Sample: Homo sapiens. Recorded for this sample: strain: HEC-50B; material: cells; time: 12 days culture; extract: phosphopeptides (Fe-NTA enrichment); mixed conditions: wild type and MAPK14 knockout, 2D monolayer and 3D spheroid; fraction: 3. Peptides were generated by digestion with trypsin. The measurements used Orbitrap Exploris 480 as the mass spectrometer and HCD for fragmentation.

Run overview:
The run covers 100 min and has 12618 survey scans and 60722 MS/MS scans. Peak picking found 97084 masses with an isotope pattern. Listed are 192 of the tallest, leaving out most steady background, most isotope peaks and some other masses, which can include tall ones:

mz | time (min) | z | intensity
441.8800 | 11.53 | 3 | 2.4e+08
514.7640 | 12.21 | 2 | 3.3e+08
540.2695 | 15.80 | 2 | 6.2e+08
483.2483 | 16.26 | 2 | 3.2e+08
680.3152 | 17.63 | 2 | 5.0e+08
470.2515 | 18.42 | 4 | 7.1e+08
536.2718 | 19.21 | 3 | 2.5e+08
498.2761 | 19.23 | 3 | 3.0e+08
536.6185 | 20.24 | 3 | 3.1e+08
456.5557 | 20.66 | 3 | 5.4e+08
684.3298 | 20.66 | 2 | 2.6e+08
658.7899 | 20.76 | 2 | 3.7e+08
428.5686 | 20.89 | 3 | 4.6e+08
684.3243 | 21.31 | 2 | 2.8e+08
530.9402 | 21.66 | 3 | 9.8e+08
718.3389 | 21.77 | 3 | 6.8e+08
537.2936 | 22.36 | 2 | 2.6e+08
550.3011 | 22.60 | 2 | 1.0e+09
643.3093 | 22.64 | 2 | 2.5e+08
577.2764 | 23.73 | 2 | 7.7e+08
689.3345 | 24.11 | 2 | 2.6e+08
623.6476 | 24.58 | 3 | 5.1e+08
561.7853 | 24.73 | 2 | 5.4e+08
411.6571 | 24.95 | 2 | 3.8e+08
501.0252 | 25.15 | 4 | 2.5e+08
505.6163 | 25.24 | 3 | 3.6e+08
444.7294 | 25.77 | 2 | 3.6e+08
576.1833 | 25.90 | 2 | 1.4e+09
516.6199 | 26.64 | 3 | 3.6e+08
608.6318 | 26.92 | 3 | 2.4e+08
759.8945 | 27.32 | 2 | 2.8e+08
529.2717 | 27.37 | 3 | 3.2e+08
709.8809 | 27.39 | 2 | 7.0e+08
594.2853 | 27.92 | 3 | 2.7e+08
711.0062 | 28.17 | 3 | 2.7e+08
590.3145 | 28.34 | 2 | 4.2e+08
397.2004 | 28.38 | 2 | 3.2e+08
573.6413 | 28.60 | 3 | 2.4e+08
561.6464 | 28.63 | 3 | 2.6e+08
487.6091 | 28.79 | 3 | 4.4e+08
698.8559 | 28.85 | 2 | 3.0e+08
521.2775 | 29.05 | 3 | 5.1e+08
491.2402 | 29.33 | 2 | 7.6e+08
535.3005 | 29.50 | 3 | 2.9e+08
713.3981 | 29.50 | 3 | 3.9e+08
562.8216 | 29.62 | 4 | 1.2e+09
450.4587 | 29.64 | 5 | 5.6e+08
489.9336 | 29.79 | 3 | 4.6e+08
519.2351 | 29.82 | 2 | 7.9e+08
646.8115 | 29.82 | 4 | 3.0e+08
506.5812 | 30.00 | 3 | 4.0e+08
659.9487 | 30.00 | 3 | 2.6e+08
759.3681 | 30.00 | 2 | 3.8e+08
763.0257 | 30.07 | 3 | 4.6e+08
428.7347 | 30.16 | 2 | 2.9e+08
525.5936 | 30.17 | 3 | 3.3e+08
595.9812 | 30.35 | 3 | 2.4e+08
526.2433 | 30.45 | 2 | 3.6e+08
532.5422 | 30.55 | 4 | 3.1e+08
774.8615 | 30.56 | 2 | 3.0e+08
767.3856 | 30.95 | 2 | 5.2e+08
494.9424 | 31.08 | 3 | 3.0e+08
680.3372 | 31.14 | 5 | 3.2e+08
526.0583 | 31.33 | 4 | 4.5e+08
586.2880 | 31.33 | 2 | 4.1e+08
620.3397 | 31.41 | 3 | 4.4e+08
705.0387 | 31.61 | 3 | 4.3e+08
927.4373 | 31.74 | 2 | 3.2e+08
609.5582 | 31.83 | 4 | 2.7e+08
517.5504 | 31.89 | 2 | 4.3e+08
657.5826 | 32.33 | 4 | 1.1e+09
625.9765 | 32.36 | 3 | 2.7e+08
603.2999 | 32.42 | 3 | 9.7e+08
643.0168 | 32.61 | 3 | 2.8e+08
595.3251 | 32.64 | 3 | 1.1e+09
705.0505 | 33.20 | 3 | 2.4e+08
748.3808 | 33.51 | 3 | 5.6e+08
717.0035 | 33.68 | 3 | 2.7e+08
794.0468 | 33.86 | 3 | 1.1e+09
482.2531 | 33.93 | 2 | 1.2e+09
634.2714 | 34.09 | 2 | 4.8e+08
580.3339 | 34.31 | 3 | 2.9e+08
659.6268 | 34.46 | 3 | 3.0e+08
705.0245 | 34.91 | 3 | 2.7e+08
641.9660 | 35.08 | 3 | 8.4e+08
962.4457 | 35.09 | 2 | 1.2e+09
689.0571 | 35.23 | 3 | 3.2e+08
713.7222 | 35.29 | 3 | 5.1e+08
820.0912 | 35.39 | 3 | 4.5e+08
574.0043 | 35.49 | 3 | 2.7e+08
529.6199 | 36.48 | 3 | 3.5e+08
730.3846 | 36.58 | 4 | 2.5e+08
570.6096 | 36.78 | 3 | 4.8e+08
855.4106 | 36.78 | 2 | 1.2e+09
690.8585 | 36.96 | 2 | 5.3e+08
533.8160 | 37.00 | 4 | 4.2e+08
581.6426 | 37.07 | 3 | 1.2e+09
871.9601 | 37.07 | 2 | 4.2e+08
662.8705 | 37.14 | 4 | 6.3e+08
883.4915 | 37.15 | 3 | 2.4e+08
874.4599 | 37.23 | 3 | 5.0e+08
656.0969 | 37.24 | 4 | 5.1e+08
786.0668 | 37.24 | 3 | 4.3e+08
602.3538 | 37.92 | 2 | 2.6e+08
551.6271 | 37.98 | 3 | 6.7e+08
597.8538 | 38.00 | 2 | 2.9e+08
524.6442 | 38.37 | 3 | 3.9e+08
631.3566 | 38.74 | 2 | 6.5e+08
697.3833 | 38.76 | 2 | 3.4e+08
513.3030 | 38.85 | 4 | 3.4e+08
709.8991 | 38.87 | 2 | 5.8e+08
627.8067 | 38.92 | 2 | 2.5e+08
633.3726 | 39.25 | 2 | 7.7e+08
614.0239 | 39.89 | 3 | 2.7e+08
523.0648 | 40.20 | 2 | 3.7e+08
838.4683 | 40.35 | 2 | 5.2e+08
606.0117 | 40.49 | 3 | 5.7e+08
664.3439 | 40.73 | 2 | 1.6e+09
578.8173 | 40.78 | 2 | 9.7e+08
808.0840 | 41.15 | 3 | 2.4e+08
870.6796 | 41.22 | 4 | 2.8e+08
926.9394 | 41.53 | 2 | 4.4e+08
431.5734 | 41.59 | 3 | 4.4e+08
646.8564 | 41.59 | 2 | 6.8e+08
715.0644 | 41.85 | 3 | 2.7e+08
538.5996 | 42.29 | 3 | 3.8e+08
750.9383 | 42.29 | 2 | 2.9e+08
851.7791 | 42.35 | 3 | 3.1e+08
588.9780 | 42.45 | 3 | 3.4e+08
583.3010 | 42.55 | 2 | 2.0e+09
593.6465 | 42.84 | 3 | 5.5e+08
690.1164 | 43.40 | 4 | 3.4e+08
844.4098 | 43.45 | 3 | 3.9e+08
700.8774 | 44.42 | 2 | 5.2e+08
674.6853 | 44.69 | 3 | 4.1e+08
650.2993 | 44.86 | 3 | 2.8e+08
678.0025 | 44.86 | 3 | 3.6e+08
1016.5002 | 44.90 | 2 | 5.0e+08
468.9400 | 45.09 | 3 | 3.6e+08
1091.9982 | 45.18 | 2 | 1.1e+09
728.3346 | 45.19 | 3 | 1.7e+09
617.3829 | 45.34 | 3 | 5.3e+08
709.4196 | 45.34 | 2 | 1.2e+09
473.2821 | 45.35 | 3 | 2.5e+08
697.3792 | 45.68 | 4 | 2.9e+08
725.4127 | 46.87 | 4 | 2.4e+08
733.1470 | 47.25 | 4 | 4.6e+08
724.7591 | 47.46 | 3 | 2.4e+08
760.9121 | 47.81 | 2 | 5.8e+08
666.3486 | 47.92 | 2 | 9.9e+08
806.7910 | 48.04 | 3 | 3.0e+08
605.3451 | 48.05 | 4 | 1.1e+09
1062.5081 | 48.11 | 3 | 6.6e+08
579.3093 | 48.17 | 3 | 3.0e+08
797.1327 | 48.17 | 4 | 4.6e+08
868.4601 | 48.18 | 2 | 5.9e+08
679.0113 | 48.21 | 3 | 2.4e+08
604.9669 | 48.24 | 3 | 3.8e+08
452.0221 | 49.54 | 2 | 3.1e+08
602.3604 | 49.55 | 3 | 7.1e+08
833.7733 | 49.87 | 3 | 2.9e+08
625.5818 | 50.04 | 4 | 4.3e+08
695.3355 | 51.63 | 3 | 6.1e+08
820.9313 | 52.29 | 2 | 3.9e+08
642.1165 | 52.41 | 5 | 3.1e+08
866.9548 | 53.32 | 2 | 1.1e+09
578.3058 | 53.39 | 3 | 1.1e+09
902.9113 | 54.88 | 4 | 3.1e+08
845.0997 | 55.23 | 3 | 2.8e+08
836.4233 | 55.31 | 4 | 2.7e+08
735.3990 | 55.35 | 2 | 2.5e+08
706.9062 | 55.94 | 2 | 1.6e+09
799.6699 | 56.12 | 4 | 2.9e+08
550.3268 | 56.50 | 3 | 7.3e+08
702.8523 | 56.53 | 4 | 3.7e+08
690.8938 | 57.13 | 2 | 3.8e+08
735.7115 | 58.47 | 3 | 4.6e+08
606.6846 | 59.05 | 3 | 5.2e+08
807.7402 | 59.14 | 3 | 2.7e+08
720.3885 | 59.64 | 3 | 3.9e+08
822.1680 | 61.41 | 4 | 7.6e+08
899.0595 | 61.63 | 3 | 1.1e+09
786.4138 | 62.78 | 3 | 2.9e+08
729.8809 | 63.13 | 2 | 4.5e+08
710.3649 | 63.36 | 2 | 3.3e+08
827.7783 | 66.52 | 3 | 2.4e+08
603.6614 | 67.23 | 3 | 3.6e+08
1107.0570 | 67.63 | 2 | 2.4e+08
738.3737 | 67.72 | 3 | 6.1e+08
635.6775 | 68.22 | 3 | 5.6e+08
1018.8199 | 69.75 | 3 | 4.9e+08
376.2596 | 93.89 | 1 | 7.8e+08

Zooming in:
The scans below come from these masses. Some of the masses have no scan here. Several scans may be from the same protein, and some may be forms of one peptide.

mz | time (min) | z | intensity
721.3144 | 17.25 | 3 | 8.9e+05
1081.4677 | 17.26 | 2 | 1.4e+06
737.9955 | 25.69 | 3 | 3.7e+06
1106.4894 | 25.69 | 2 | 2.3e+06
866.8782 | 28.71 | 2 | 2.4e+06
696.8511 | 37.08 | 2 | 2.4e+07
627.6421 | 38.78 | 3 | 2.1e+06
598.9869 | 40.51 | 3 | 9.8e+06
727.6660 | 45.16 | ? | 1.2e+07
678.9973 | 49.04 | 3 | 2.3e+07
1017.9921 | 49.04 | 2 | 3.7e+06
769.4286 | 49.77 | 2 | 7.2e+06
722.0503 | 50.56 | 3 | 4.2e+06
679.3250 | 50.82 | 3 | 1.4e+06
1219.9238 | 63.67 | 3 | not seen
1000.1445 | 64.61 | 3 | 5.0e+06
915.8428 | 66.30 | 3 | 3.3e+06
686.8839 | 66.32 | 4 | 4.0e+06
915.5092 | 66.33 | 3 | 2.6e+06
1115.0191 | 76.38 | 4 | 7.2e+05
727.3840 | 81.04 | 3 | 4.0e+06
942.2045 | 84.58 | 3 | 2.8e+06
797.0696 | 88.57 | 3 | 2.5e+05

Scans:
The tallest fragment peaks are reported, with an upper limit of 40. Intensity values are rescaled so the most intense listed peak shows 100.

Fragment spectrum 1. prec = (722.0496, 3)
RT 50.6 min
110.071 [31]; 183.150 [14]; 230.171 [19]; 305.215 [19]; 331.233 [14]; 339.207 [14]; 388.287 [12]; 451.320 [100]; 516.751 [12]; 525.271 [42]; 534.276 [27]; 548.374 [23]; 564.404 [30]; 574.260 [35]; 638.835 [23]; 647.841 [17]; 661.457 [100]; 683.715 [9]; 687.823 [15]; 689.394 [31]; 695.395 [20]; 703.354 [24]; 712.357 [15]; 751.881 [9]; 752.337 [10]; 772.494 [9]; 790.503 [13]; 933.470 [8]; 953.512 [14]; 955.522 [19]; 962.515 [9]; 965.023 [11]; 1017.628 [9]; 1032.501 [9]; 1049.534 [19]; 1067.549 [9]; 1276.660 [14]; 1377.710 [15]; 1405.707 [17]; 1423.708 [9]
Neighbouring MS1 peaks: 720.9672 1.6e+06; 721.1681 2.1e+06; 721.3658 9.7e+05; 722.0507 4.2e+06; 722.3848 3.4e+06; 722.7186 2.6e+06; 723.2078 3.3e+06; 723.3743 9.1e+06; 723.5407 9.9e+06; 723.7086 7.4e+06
Call: (+304.21)-FRS(+79.97)QEDLNEPIK(+304.21)
Est. probability: 0.99
Source protein: CLIP-associating protein 1 (CLASP1, Q7Z460)
Matched peaks: 661.46 is y3+ | 451.32 is y1+ | 525.27 is b6-H3PO4++ | 574.26 is b6++ | 689.39 is precursor-H3PO4+++ | 564.40 is y2+ | 703.35 is b9-H3PO4++ | 638.84 is b8-H3PO4++ | 305.22 is intact tag | 1049.53 is b6-H3PO4+ | 1405.71 is b9-H3PO4+ | 687.82 is b8++ | 331.23 is y3++ | 339.21 is b3-H3PO4++ | 1276.66 is b8-H3PO4+ | 790.50 is y4+ | 516.75 is b5++ | 1017.63 is y6+ | 772.49 is y4-H2O+ | 751.88 is b10-H3PO4++

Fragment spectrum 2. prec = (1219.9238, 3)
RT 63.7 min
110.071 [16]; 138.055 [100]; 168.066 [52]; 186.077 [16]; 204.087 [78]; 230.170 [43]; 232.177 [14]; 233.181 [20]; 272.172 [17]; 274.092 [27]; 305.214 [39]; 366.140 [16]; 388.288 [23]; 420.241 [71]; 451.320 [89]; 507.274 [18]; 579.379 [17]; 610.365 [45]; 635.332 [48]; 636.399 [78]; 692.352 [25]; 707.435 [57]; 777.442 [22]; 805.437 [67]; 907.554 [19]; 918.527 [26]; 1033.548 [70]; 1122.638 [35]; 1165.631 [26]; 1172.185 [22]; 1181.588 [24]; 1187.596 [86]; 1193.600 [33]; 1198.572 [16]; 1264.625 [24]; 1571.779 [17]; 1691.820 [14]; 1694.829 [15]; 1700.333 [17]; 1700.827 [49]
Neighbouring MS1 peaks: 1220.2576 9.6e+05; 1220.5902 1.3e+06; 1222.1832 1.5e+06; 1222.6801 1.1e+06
Call: (+304.21)-DSQGLLDSS(+79.97)LMASGTASRSEDEESLAGQK(+304.21)
Est. probability: 0.25
Alternative assignments: (+304.21)-DSQGLLDS(+79.97)SLMASGTASRSEDEESLAGQK(+304.21) 0.25; (+304.21)-DSQGLLDSSLMAS(+79.97)GTASRSEDEESLAGQK(+304.21) 0.10; (+304.21)-DSQGLLDSSLMASGTAS(+79.97)RSEDEESLAGQK(+304.21) 0.10
Source protein: Microspherule protein 1 (MCRS1, Q96EZ8), if the peptide is right
Matched peaks, taking the likeliest candidate: 451.32 is y1+ | 636.40 is y3+ | 420.24 is b1+ | 1033.55 is b7+ | 805.44 is b5+ | 707.44 is y4+ | 635.33 is b3+ | 305.21 is intact tag | 918.53 is b6+ | 1165.63 is y8+ | 692.35 is b4+ | 777.44 is a5+ | 907.55 is y6+ | 507.27 is b2+ | 579.38 is y2+

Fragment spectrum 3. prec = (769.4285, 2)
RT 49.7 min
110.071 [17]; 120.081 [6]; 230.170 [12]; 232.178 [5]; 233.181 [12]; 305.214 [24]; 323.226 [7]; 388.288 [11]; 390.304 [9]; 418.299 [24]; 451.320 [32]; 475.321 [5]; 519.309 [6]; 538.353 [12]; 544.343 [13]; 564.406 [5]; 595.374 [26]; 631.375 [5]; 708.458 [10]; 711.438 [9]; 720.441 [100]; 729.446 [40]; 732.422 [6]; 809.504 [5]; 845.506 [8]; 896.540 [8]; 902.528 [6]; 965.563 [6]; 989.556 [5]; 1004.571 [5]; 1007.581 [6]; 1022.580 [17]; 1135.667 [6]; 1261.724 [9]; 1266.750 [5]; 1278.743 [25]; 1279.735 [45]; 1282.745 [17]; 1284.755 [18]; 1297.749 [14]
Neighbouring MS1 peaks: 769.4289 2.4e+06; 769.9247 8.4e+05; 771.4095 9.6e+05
Call: (+304.21)-LGS(+79.97)STLGSK(+304.21)
Est. probability: 0.98
Source protein: CLIP-associating protein 1 (CLASP1, Q7Z460)
Matched peaks: 720.44 is precursor-H3PO4++ | 451.32 is y1+ | 595.37 is y3+ | 418.30 is b1+ | 305.21 is intact tag | 1022.58 is y8-H3PO4+ | 544.34 is b3-H3PO4+ | 538.35 is y2+ | 708.46 is y4+ | 390.30 is a1+ | 896.54 is y6+ | 845.51 is b6-H3PO4+ | 732.42 is b5-H3PO4+ | 965.56 is y7-H3PO4+ | 902.53 is b7-H3PO4+ | 809.50 is y5+ | 475.32 is b2+ | 631.38 is b4-H3PO4+ | 989.56 is b8-H3PO4+

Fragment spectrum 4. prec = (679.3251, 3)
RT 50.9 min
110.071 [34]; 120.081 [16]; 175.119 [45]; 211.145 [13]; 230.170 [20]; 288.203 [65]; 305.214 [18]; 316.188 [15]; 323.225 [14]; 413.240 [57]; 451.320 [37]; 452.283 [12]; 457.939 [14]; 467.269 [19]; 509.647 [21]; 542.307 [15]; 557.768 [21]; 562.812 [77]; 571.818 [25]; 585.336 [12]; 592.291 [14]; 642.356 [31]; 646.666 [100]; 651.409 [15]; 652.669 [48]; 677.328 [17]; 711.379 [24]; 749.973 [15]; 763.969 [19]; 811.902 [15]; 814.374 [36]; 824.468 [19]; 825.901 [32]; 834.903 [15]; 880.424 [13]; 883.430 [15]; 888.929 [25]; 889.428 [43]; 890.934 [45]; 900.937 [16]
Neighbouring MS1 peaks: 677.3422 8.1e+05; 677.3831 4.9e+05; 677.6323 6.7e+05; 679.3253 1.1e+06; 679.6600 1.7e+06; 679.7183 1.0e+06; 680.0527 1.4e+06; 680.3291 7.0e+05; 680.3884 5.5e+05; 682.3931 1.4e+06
Call: (+304.21)-FC(+57.02)S(+79.97)N(+0.98)SGRLSGPAELR
Est. probability: 0.55
Source protein: Melanoma inhibitory activity protein 2 (MIA2, Q96PC5), if the peptide is right
Matched peaks: 646.67 is precursor-H3PO4+++ | 562.81 is y11-H2O++ | 288.20 is y2+ | 175.12 is y1+ | 825.90 is b13-H3PO4++ | 642.36 is y6+ | 571.82 is y11++ | 711.38 is y7-H2O+ | 824.47 is y8-H2O+ | 305.21 is intact tag | 677.33 is b10-H3PO4++ | 120.08 is imm F | 452.28 is b1+ | 585.34 is y5+

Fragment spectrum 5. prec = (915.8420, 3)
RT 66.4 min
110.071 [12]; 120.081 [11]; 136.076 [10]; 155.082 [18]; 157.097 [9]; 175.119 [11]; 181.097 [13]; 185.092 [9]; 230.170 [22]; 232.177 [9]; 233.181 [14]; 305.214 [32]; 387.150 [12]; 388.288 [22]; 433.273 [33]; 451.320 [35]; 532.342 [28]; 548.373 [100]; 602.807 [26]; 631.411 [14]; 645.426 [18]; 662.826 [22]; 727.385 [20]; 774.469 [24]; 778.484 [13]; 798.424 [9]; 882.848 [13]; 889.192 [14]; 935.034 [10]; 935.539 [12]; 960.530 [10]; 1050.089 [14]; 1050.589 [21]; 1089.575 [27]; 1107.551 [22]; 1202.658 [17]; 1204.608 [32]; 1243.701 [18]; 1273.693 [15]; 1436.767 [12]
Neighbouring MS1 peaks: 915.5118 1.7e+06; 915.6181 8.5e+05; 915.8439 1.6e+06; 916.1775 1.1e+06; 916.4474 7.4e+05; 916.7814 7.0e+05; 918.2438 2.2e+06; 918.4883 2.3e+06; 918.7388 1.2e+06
Call: (+304.21)-QVLEGEEIAYK(+304.21)FT(+79.97)PK(+304.21) with an M+1 precursor
Est. probability: 0.99
Source protein: Lamin-B2 (LMNB2, Q03252)
Matched peaks: 548.37 is y2+ | 451.32 is y1+ | 433.27 is b1+ | 305.21 is intact tag | 532.34 is b2+ | 1089.58 is b7+ | 774.47 is b4+ | 1050.59 is b13-H3PO4++ 13C | 645.43 is b3+ | 1202.66 is b8+ | 1273.69 is b9+ | 631.41 is y3-H3PO4+ | 1050.09 is b13-H3PO4++ | 882.85 is precursor-H3PO4+++ | 778.48 is y4-H3PO4+ | 1436.77 is b10+ | 935.54 is b11++ 13C | 120.08 is imm F | 136.08 is imm Y | 960.53 is b6+ | 935.03 is b11++

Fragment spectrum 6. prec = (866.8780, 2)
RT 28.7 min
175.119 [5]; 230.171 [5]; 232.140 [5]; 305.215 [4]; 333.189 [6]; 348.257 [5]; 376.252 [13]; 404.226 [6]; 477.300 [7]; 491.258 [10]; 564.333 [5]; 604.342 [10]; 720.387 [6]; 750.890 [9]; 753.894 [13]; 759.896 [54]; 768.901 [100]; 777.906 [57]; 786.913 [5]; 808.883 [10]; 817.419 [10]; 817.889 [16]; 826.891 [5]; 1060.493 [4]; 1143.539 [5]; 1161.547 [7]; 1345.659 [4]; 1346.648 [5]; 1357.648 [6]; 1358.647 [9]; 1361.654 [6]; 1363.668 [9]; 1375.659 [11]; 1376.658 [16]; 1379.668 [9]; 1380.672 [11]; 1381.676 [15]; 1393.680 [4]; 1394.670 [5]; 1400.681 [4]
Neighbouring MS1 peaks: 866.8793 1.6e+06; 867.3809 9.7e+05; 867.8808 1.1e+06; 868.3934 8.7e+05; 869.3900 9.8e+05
Call: (+304.21)-ATSS(+79.97)SSGS(+79.97)LSATGR
Est. probability: 0.25
Alternative assignments: (+304.21)-ATSSS(+79.97)SGS(+79.97)LSATGR 0.25; (+304.21)-ATSSS(+79.97)S(+79.97)GSLSATGR 0.20; (+304.21)-ATSS(+79.97)SS(+79.97)GSLSATGR 0.20
Source protein: Lamin-B2 (LMNB2, Q03252)
Matched peaks, taking the likeliest candidate: 817.89 is precursor-H3PO4++ | 376.25 is b1+ | 817.42 is y9-H3PO4+ | 604.34 is y6+ | 491.26 is y5+ | 477.30 is b2+ | 333.19 is y3+ | 720.39 is b5-H3PO4+ | 404.23 is y4+ | 564.33 is b3+ | 175.12 is y1+ | 348.26 is a1+ | 232.14 is y2+ | 305.22 is intact tag

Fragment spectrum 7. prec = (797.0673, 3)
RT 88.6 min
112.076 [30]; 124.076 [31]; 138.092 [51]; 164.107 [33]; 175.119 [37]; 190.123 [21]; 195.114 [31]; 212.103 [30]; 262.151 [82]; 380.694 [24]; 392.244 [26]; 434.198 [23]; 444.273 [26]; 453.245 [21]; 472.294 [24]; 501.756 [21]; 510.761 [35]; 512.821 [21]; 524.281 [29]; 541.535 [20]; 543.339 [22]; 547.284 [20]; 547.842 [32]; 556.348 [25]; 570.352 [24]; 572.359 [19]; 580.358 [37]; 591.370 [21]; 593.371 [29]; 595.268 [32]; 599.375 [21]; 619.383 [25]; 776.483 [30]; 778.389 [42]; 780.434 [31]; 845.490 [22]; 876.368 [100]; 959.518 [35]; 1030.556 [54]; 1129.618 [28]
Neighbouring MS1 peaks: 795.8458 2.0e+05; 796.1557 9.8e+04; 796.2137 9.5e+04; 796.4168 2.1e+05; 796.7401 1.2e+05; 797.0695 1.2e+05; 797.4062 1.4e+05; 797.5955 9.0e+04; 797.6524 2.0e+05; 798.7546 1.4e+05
Call: (+304.21)-STS(+79.97)TDLEAAVADALLLGDSR
Est. probability: 0.45
Alternative assignments: (+304.21)-ST(+79.97)STDLEAAVADALLLGDSR 0.25; (+304.21)-STST(+79.97)DLEAAVADALLLGDSR 0.15
Source protein: a variant or close relative of CLIP-associating protein 1 (CLASP1, Q7Z460)
Matched peaks, taking the likeliest candidate: 876.37 is b5+ | 262.15 is y2+ | 1030.56 is y10+ | 778.39 is b5-H3PO4+ | 175.12 is y1+ | 959.52 is y9+ | 1129.62 is y11+ | 392.24 is b1+ | 434.20 is y4+ | 547.28 is y5+

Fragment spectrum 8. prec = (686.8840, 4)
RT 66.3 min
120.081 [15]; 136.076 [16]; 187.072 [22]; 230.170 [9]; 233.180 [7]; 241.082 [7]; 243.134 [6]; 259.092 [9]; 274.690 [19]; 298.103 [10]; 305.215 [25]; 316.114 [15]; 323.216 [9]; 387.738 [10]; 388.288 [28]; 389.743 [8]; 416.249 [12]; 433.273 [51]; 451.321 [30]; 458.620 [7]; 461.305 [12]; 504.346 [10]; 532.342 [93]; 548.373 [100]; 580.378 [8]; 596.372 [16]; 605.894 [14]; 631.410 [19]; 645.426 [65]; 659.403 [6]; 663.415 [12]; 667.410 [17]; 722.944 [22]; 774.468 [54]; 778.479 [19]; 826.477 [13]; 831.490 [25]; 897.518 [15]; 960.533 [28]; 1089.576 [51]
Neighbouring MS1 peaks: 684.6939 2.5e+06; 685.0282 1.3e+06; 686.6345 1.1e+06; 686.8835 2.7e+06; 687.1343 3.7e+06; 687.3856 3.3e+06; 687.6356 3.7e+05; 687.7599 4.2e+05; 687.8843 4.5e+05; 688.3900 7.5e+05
Call: (+304.21)-QVLEGEEIAYK(+304.21)FT(+79.97)PK(+304.21)
Est. probability: 0.99
Source protein: Lamin-B2 (LMNB2, Q03252)
Matched peaks: 548.37 is y2+ | 532.34 is b2+ | 645.43 is b3+ | 774.47 is b4+ | 433.27 is b1+ | 1089.58 is b7+ | 451.32 is y1+ | 960.53 is b6+ | 831.49 is b5+ | 305.22 is intact tag | 187.07 is EG internal | 722.94 is y7-H3PO4++ | 778.48 is y4-H3PO4+ | 631.41 is y3-H3PO4+ | 274.69 is y2++ | 667.41 is AYK(+304.21) internal | 136.08 is imm Y | 596.37 is YK(+304.21) internal | 316.11 is EGE internal | 120.08 is imm F | 605.89 is y5-H3PO4++ | 504.35 is a2+ | 298.10 is EGE-H2O internal | 259.09 is EE internal | 580.38 is K(+304.21)F internal | 389.74 is y4-H3PO4++ | 241.08 is EE-H2O internal | 243.13 is LE internal

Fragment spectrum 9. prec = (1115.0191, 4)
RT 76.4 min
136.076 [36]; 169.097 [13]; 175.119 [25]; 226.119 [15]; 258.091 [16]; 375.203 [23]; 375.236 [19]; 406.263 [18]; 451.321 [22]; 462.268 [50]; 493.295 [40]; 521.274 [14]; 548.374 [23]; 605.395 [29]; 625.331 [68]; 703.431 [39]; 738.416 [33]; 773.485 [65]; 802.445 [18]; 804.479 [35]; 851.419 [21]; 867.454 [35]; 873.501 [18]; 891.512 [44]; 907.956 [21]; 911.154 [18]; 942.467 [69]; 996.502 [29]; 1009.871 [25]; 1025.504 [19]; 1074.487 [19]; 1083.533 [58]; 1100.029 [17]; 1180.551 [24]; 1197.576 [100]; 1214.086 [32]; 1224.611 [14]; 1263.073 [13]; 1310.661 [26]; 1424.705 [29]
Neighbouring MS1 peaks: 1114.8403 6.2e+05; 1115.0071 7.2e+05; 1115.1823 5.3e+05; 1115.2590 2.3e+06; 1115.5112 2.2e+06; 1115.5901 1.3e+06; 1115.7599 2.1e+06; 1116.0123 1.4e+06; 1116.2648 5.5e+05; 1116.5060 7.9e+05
Call: (+304.21)-TSPLTSPTNC(+57.02)SHGGLS(+79.97)PSMLDYDTENLNSEEIYSSLR
Est. probability: 0.85
Source protein: a variant or close relative of CLIP-associating protein 1 (CLASP1, Q7Z460)
Matched peaks: 1197.58 is y10+ | 942.47 is b16-H3PO4++ | 625.33 is y5+ | 1083.53 is y9+ | 462.27 is y4+ | 891.51 is b6+ | 493.30 is b2+ | 703.43 is b4+ | 136.08 is imm Y | 804.48 is b5+ | 867.45 is y7+ | 738.42 is y6+ | 1214.09 is b21-H3PO4++ | 1424.71 is y12+ | 996.50 is y8+ | 1310.66 is y11+ | 175.12 is y1+ | 1180.55 is y10-NH3+ | 907.96 is b15++ | 851.42 is b14++ | 375.24 is y3+ | 1074.49 is b18-H2O++ | 406.26 is b1+ | 873.50 is b6-H2O+ | 1100.03 is b19-H3PO4++ | 1263.07 is b21++

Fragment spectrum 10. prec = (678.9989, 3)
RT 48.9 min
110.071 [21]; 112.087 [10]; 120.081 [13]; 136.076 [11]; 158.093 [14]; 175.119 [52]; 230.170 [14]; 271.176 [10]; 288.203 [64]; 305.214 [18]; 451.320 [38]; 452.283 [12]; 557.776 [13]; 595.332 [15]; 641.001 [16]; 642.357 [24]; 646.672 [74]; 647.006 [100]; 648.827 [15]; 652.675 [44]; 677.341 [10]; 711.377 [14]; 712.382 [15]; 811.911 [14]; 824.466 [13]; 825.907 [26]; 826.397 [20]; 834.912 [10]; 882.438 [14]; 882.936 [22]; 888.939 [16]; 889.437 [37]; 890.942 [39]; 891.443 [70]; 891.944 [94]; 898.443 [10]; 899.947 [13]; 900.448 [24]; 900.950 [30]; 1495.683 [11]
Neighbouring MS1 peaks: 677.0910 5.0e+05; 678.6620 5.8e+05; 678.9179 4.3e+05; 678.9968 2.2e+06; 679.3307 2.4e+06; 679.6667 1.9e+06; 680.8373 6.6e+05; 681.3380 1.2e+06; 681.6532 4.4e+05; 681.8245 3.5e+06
Call: (+304.21)-FC(+57.02)SNSGRLS(+79.97)GPAELR
Est. probability: 0.85
Source protein: Melanoma inhibitory activity protein 2 (MIA2, Q96PC5)
Matched peaks: 288.20 is y2+ | 175.12 is y1+ | 642.36 is y6+ | 305.21 is intact tag | 158.09 is y1-NH3+ | 711.38 is y7-H3PO4+ | 824.47 is y8-H3PO4+ | 120.08 is imm F | 452.28 is b1+ | 112.09 is imm R-NH3 | 271.18 is y2-NH3+

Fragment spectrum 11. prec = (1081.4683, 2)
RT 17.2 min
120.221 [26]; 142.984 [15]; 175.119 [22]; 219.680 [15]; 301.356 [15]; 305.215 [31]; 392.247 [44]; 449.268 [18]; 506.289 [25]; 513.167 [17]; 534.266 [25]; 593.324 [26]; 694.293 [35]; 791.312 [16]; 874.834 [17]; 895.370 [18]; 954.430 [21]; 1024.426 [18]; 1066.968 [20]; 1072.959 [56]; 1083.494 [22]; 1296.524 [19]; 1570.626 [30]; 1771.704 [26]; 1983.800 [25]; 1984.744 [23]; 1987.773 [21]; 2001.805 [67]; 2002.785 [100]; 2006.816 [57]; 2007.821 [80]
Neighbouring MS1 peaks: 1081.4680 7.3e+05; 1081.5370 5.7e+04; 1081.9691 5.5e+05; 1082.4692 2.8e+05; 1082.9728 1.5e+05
Call: (+304.21)-SGGSGGC(+57.02)SGAGGASNC(+57.02)GTGSGR
Est. probability: 0.90
Source protein: Signal peptidase complex subunit 2 (SPCS2, Q15005)
Matched peaks: 1072.96 is precursor-NH3++ | 392.25 is b1+ | 694.29 is y7+ | 305.22 is intact tag | 593.32 is b4+ | 534.27 is y6+ | 506.29 is b3+ | 175.12 is y1+ | 954.43 is b8+ | 895.37 is y9+ | 449.27 is b2+ | 791.31 is y8-NH3+

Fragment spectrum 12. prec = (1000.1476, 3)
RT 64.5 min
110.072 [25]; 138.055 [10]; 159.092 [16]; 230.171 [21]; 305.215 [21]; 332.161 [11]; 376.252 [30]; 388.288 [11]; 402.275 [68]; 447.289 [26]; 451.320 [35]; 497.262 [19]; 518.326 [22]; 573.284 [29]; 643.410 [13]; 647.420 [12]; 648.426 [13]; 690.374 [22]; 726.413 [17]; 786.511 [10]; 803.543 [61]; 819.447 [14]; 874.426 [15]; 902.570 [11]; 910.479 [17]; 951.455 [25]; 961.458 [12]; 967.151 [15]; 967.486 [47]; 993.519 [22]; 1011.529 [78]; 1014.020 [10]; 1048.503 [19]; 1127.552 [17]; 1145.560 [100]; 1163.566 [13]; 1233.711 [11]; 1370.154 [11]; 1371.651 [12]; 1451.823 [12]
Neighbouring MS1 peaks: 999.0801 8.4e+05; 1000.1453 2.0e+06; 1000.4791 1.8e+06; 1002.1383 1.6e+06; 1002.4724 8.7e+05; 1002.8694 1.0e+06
Call: (+304.21)-VSSSSGTTPFSSAAALPPGSYAS(+79.97)LESR
Est. probability: 0.20
Alternative assignments: (+304.21)-VSSSSGTTPFSSAAALPPGS(+79.97)YASLESR 0.20; (+304.21)-VSSSSGTTPFSSAAALPPGSYASLES(+79.97)R 0.20
Source protein: a variant or close relative of CLIP-associating protein 1 (CLASP1, Q7Z460), if the peptide is right
Matched peaks, taking the likeliest candidate: 1145.56 is y11-H3PO4+ | 1011.53 is b8+ | 967.49 is precursor-H3PO4+++ | 573.28 is y11-H3PO4++ | 951.46 is y9-H3PO4+ | 993.52 is b8-H2O+ | 305.22 is intact tag | 1048.50 is y10-H3PO4+ | 910.48 is b7+ | 332.16 is PFS internal

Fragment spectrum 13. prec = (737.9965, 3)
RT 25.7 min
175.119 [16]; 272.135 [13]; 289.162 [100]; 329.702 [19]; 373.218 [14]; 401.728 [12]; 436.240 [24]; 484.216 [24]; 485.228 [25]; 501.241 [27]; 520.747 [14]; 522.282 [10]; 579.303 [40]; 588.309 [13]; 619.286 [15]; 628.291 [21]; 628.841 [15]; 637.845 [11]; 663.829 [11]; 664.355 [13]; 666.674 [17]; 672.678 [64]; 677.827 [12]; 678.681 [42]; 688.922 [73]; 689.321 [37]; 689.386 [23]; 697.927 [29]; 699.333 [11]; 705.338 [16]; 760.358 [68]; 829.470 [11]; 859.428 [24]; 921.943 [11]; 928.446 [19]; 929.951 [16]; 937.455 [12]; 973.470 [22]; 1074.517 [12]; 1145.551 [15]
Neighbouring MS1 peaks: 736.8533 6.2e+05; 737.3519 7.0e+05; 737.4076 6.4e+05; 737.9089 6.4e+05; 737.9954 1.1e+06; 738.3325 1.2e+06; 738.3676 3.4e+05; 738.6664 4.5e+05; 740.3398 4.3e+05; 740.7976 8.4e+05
Call: (+304.21)-RQS(+79.97)SGS(+79.97)ATNVASTPDNR
Est. probability: 0.85
Alternative assignments: (+304.21)-RQSS(+79.97)GS(+79.97)ATNVASTPDNR 0.10
Source protein: CLIP-associating protein 1 (CLASP1, Q7Z460)
Matched peaks, taking the likeliest candidate: 289.16 is y2+ | 760.36 is y7+ | 689.32 is y6+ | 501.24 is y4+ | 485.23 is b6-H3PO4++ | 484.22 is y4-NH3+ | 859.43 is y8+ | 973.47 is y9+ | 628.29 is b9-H3PO4++ | 329.70 is b3-H3PO4++ | 705.34 is precursor-H3PO4+++ | 175.12 is y1+ | 1145.55 is y11+ | 373.22 is b4-H3PO4++ | 520.75 is b7-H3PO4++ | 272.14 is y2-NH3+ | 677.83 is b10-H3PO4++ | 401.73 is b5-H3PO4++ | 1074.52 is y10+

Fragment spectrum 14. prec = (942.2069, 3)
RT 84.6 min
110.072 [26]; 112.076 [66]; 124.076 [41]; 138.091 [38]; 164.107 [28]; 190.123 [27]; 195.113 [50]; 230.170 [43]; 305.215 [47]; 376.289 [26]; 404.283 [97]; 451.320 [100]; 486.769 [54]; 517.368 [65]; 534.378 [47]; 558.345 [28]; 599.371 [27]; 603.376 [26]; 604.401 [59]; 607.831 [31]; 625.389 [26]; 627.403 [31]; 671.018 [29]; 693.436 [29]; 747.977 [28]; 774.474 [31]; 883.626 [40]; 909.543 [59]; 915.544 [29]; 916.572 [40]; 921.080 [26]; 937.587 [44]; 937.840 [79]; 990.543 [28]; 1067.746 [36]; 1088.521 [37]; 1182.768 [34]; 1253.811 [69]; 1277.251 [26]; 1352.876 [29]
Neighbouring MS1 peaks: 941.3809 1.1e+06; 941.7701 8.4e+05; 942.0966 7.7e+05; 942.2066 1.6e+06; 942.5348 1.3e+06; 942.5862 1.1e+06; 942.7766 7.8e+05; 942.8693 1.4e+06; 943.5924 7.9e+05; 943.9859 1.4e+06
Call: (+304.21)-VLSTS(+79.97)TDLEAAVADALK(+304.21)K(+304.21)
Est. probability: 0.60
Alternative assignments: (+304.21)-VLST(+79.97)STDLEAAVADALK(+304.21)K(+304.21) 0.30; (+304.21)-VLSTST(+79.97)DLEAAVADALK(+304.21)K(+304.21) 0.05
Source protein: CLIP-associating protein 1 (CLASP1, Q7Z460)
Matched peaks, taking the likeliest candidate: 451.32 is y1+ | 404.28 is b1+ | 1253.81 is y6+ | 517.37 is b2+ | 604.40 is b3+ | 909.54 is precursor-H3PO4+++ | 534.38 is y4++ | 305.22 is intact tag | 883.63 is y2+ | 1088.52 is b7+ | 1067.75 is y4+ | 1182.77 is y5+ | 774.47 is b5-H3PO4+ | 627.40 is y6++ | 1352.88 is y7+ | 990.54 is b7-H3PO4+ | 747.98 is y9++ | 376.29 is a1+

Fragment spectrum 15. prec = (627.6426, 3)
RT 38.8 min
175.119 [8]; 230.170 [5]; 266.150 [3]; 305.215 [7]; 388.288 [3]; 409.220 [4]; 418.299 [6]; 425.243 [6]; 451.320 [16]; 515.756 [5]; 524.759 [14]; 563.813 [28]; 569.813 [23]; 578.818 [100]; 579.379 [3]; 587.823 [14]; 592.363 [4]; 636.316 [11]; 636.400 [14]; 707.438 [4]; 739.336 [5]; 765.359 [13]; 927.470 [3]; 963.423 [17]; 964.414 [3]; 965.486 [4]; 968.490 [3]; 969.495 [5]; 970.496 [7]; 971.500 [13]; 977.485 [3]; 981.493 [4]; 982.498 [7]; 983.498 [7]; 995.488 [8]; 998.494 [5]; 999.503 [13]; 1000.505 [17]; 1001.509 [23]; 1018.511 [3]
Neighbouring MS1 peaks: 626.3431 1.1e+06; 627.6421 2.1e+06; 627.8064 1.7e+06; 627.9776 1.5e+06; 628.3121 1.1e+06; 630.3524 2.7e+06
Call: (+304.21)-SEDEES(+79.97)LAGQK(+304.21)
Est. probability: 0.99
Source protein: Microspherule protein 1 (MCRS1, Q96EZ8)
Matched peaks: 963.42 is b6-H3PO4+ | 451.32 is y1+ | 636.40 is y3+ | 765.36 is b4+ | 636.32 is b3+ | 305.22 is intact tag | 970.50 is y6-NH3+ | 707.44 is y4+ | 579.38 is y2+

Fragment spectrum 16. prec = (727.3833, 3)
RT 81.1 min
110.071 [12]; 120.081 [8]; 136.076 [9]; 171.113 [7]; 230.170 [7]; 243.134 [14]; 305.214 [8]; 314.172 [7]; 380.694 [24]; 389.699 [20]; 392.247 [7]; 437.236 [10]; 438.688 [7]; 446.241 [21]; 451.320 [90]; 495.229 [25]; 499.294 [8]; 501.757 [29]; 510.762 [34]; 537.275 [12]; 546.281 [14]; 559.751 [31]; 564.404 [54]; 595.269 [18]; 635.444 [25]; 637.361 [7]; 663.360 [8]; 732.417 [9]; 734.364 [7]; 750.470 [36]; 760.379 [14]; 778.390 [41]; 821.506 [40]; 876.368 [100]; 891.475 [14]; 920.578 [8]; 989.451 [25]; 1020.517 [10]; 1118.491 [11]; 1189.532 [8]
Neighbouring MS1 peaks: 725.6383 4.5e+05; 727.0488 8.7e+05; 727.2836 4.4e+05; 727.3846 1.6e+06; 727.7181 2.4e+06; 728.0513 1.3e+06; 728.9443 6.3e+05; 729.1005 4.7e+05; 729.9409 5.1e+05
Call: (+304.21)-STS(+79.97)TDLEAAVADALK(+304.21)
Est. probability: 0.50
Alternative assignments: (+304.21)-ST(+79.97)STDLEAAVADALK(+304.21) 0.30; (+304.21)-STST(+79.97)DLEAAVADALK(+304.21) 0.15
Source protein: CLIP-associating protein 1 (CLASP1, Q7Z460)
Matched peaks, taking the likeliest candidate: 876.37 is b5+ | 451.32 is y1+ | 564.40 is y2+ | 778.39 is b5-H3PO4+ | 821.51 is y5+ | 750.47 is y4+ | 989.45 is b6+ | 635.44 is y3+ | 891.48 is b6-H3PO4+ | 243.13 is LE internal | 1118.49 is b7+ | 1020.52 is b7-H3PO4+ | 663.36 is b4-H3PO4+ | 305.21 is intact tag | 920.58 is y6+ | 1189.53 is b8+ | 392.25 is b1+ | 171.11 is AV internal | 314.17 is LEA internal

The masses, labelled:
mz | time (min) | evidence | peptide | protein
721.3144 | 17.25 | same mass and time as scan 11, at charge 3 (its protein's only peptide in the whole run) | (+304.21)-SGGSGGC(+57.02)SGAGGASNC(+57.02)GTGSGR | SPCS2 (rests on one peptide)
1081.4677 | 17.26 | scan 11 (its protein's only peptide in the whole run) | (+304.21)-SGGSGGC(+57.02)SGAGGASNC(+57.02)GTGSGR | SPCS2 (rests on one peptide)
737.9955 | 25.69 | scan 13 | (+304.21)-RQS(+79.97)SGS(+79.97)ATNVASTPDNR (site uncertain) | CLASP1
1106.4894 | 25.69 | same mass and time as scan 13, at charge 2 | (+304.21)-RQS(+79.97)SGS(+79.97)ATNVASTPDNR (site uncertain) | CLASP1
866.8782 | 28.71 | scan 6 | (+304.21)-ATSS(+79.97)SSGS(+79.97)LSATGR (site uncertain) | LMNB2
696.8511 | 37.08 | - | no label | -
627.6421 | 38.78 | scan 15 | (+304.21)-SEDEES(+79.97)LAGQK(+304.21) | MCRS1
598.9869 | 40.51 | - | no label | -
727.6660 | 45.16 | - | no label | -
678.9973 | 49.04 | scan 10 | (+304.21)-FC(+57.02)SNSGRLS(+79.97)GPAELR | MIA2
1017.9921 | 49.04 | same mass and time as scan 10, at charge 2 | (+304.21)-FC(+57.02)SNSGRLS(+79.97)GPAELR | MIA2
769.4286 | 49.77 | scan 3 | (+304.21)-LGS(+79.97)STLGSK(+304.21) | CLASP1
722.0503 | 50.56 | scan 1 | (+304.21)-FRS(+79.97)QEDLNEPIK(+304.21) | CLASP1
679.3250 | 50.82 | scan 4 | (+304.21)-FC(+57.02)S(+79.97)N(+0.98)SGRLSGPAELR (uncertain) | MIA2, if the peptide is right
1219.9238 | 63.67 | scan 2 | (+304.21)-DSQGLLDSS(+79.97)LMASGTASRSEDEESLAGQK(+304.21) (only a guess) | MCRS1, if the peptide is right
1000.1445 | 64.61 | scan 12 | (+304.21)-VSSSSGTTPFSSAAALPPGSYAS(+79.97)LESR (only a guess) | a variant or close relative of CLASP1, if the peptide is right
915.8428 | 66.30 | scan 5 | (+304.21)-QVLEGEEIAYK(+304.21)FT(+79.97)PK(+304.21) with an M+1 precursor | LMNB2
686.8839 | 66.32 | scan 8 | (+304.21)-QVLEGEEIAYK(+304.21)FT(+79.97)PK(+304.21) | LMNB2
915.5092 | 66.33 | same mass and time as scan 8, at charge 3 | (+304.21)-QVLEGEEIAYK(+304.21)FT(+79.97)PK(+304.21) | LMNB2
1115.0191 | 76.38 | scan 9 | (+304.21)-TSPLTSPTNC(+57.02)SHGGLS(+79.97)PSMLDYDTENLNSEEIYSSLR | a variant or close relative of CLASP1
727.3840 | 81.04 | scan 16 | (+304.21)-STS(+79.97)TDLEAAVADALK(+304.21) (site uncertain) | CLASP1
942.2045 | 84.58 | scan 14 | (+304.21)-VLSTS(+79.97)TDLEAAVADALK(+304.21)K(+304.21) (site uncertain) | CLASP1
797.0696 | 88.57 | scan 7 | (+304.21)-STS(+79.97)TDLEAAVADALLLGDSR (site uncertain) | a variant or close relative of CLASP1

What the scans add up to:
- Scans 1, 3, 7, 9, 13, 14 and 16: 7 peptides of CLIP-associating protein 1 (CLASP1, Q7Z460) or of its close relatives. Scan 12 may belong here too.
- Scans 5, 6 and 8: 2 peptides of Lamin-B2 (LMNB2, Q03252). These scans cover residues 417-430 and 506-520 of its 620 residues.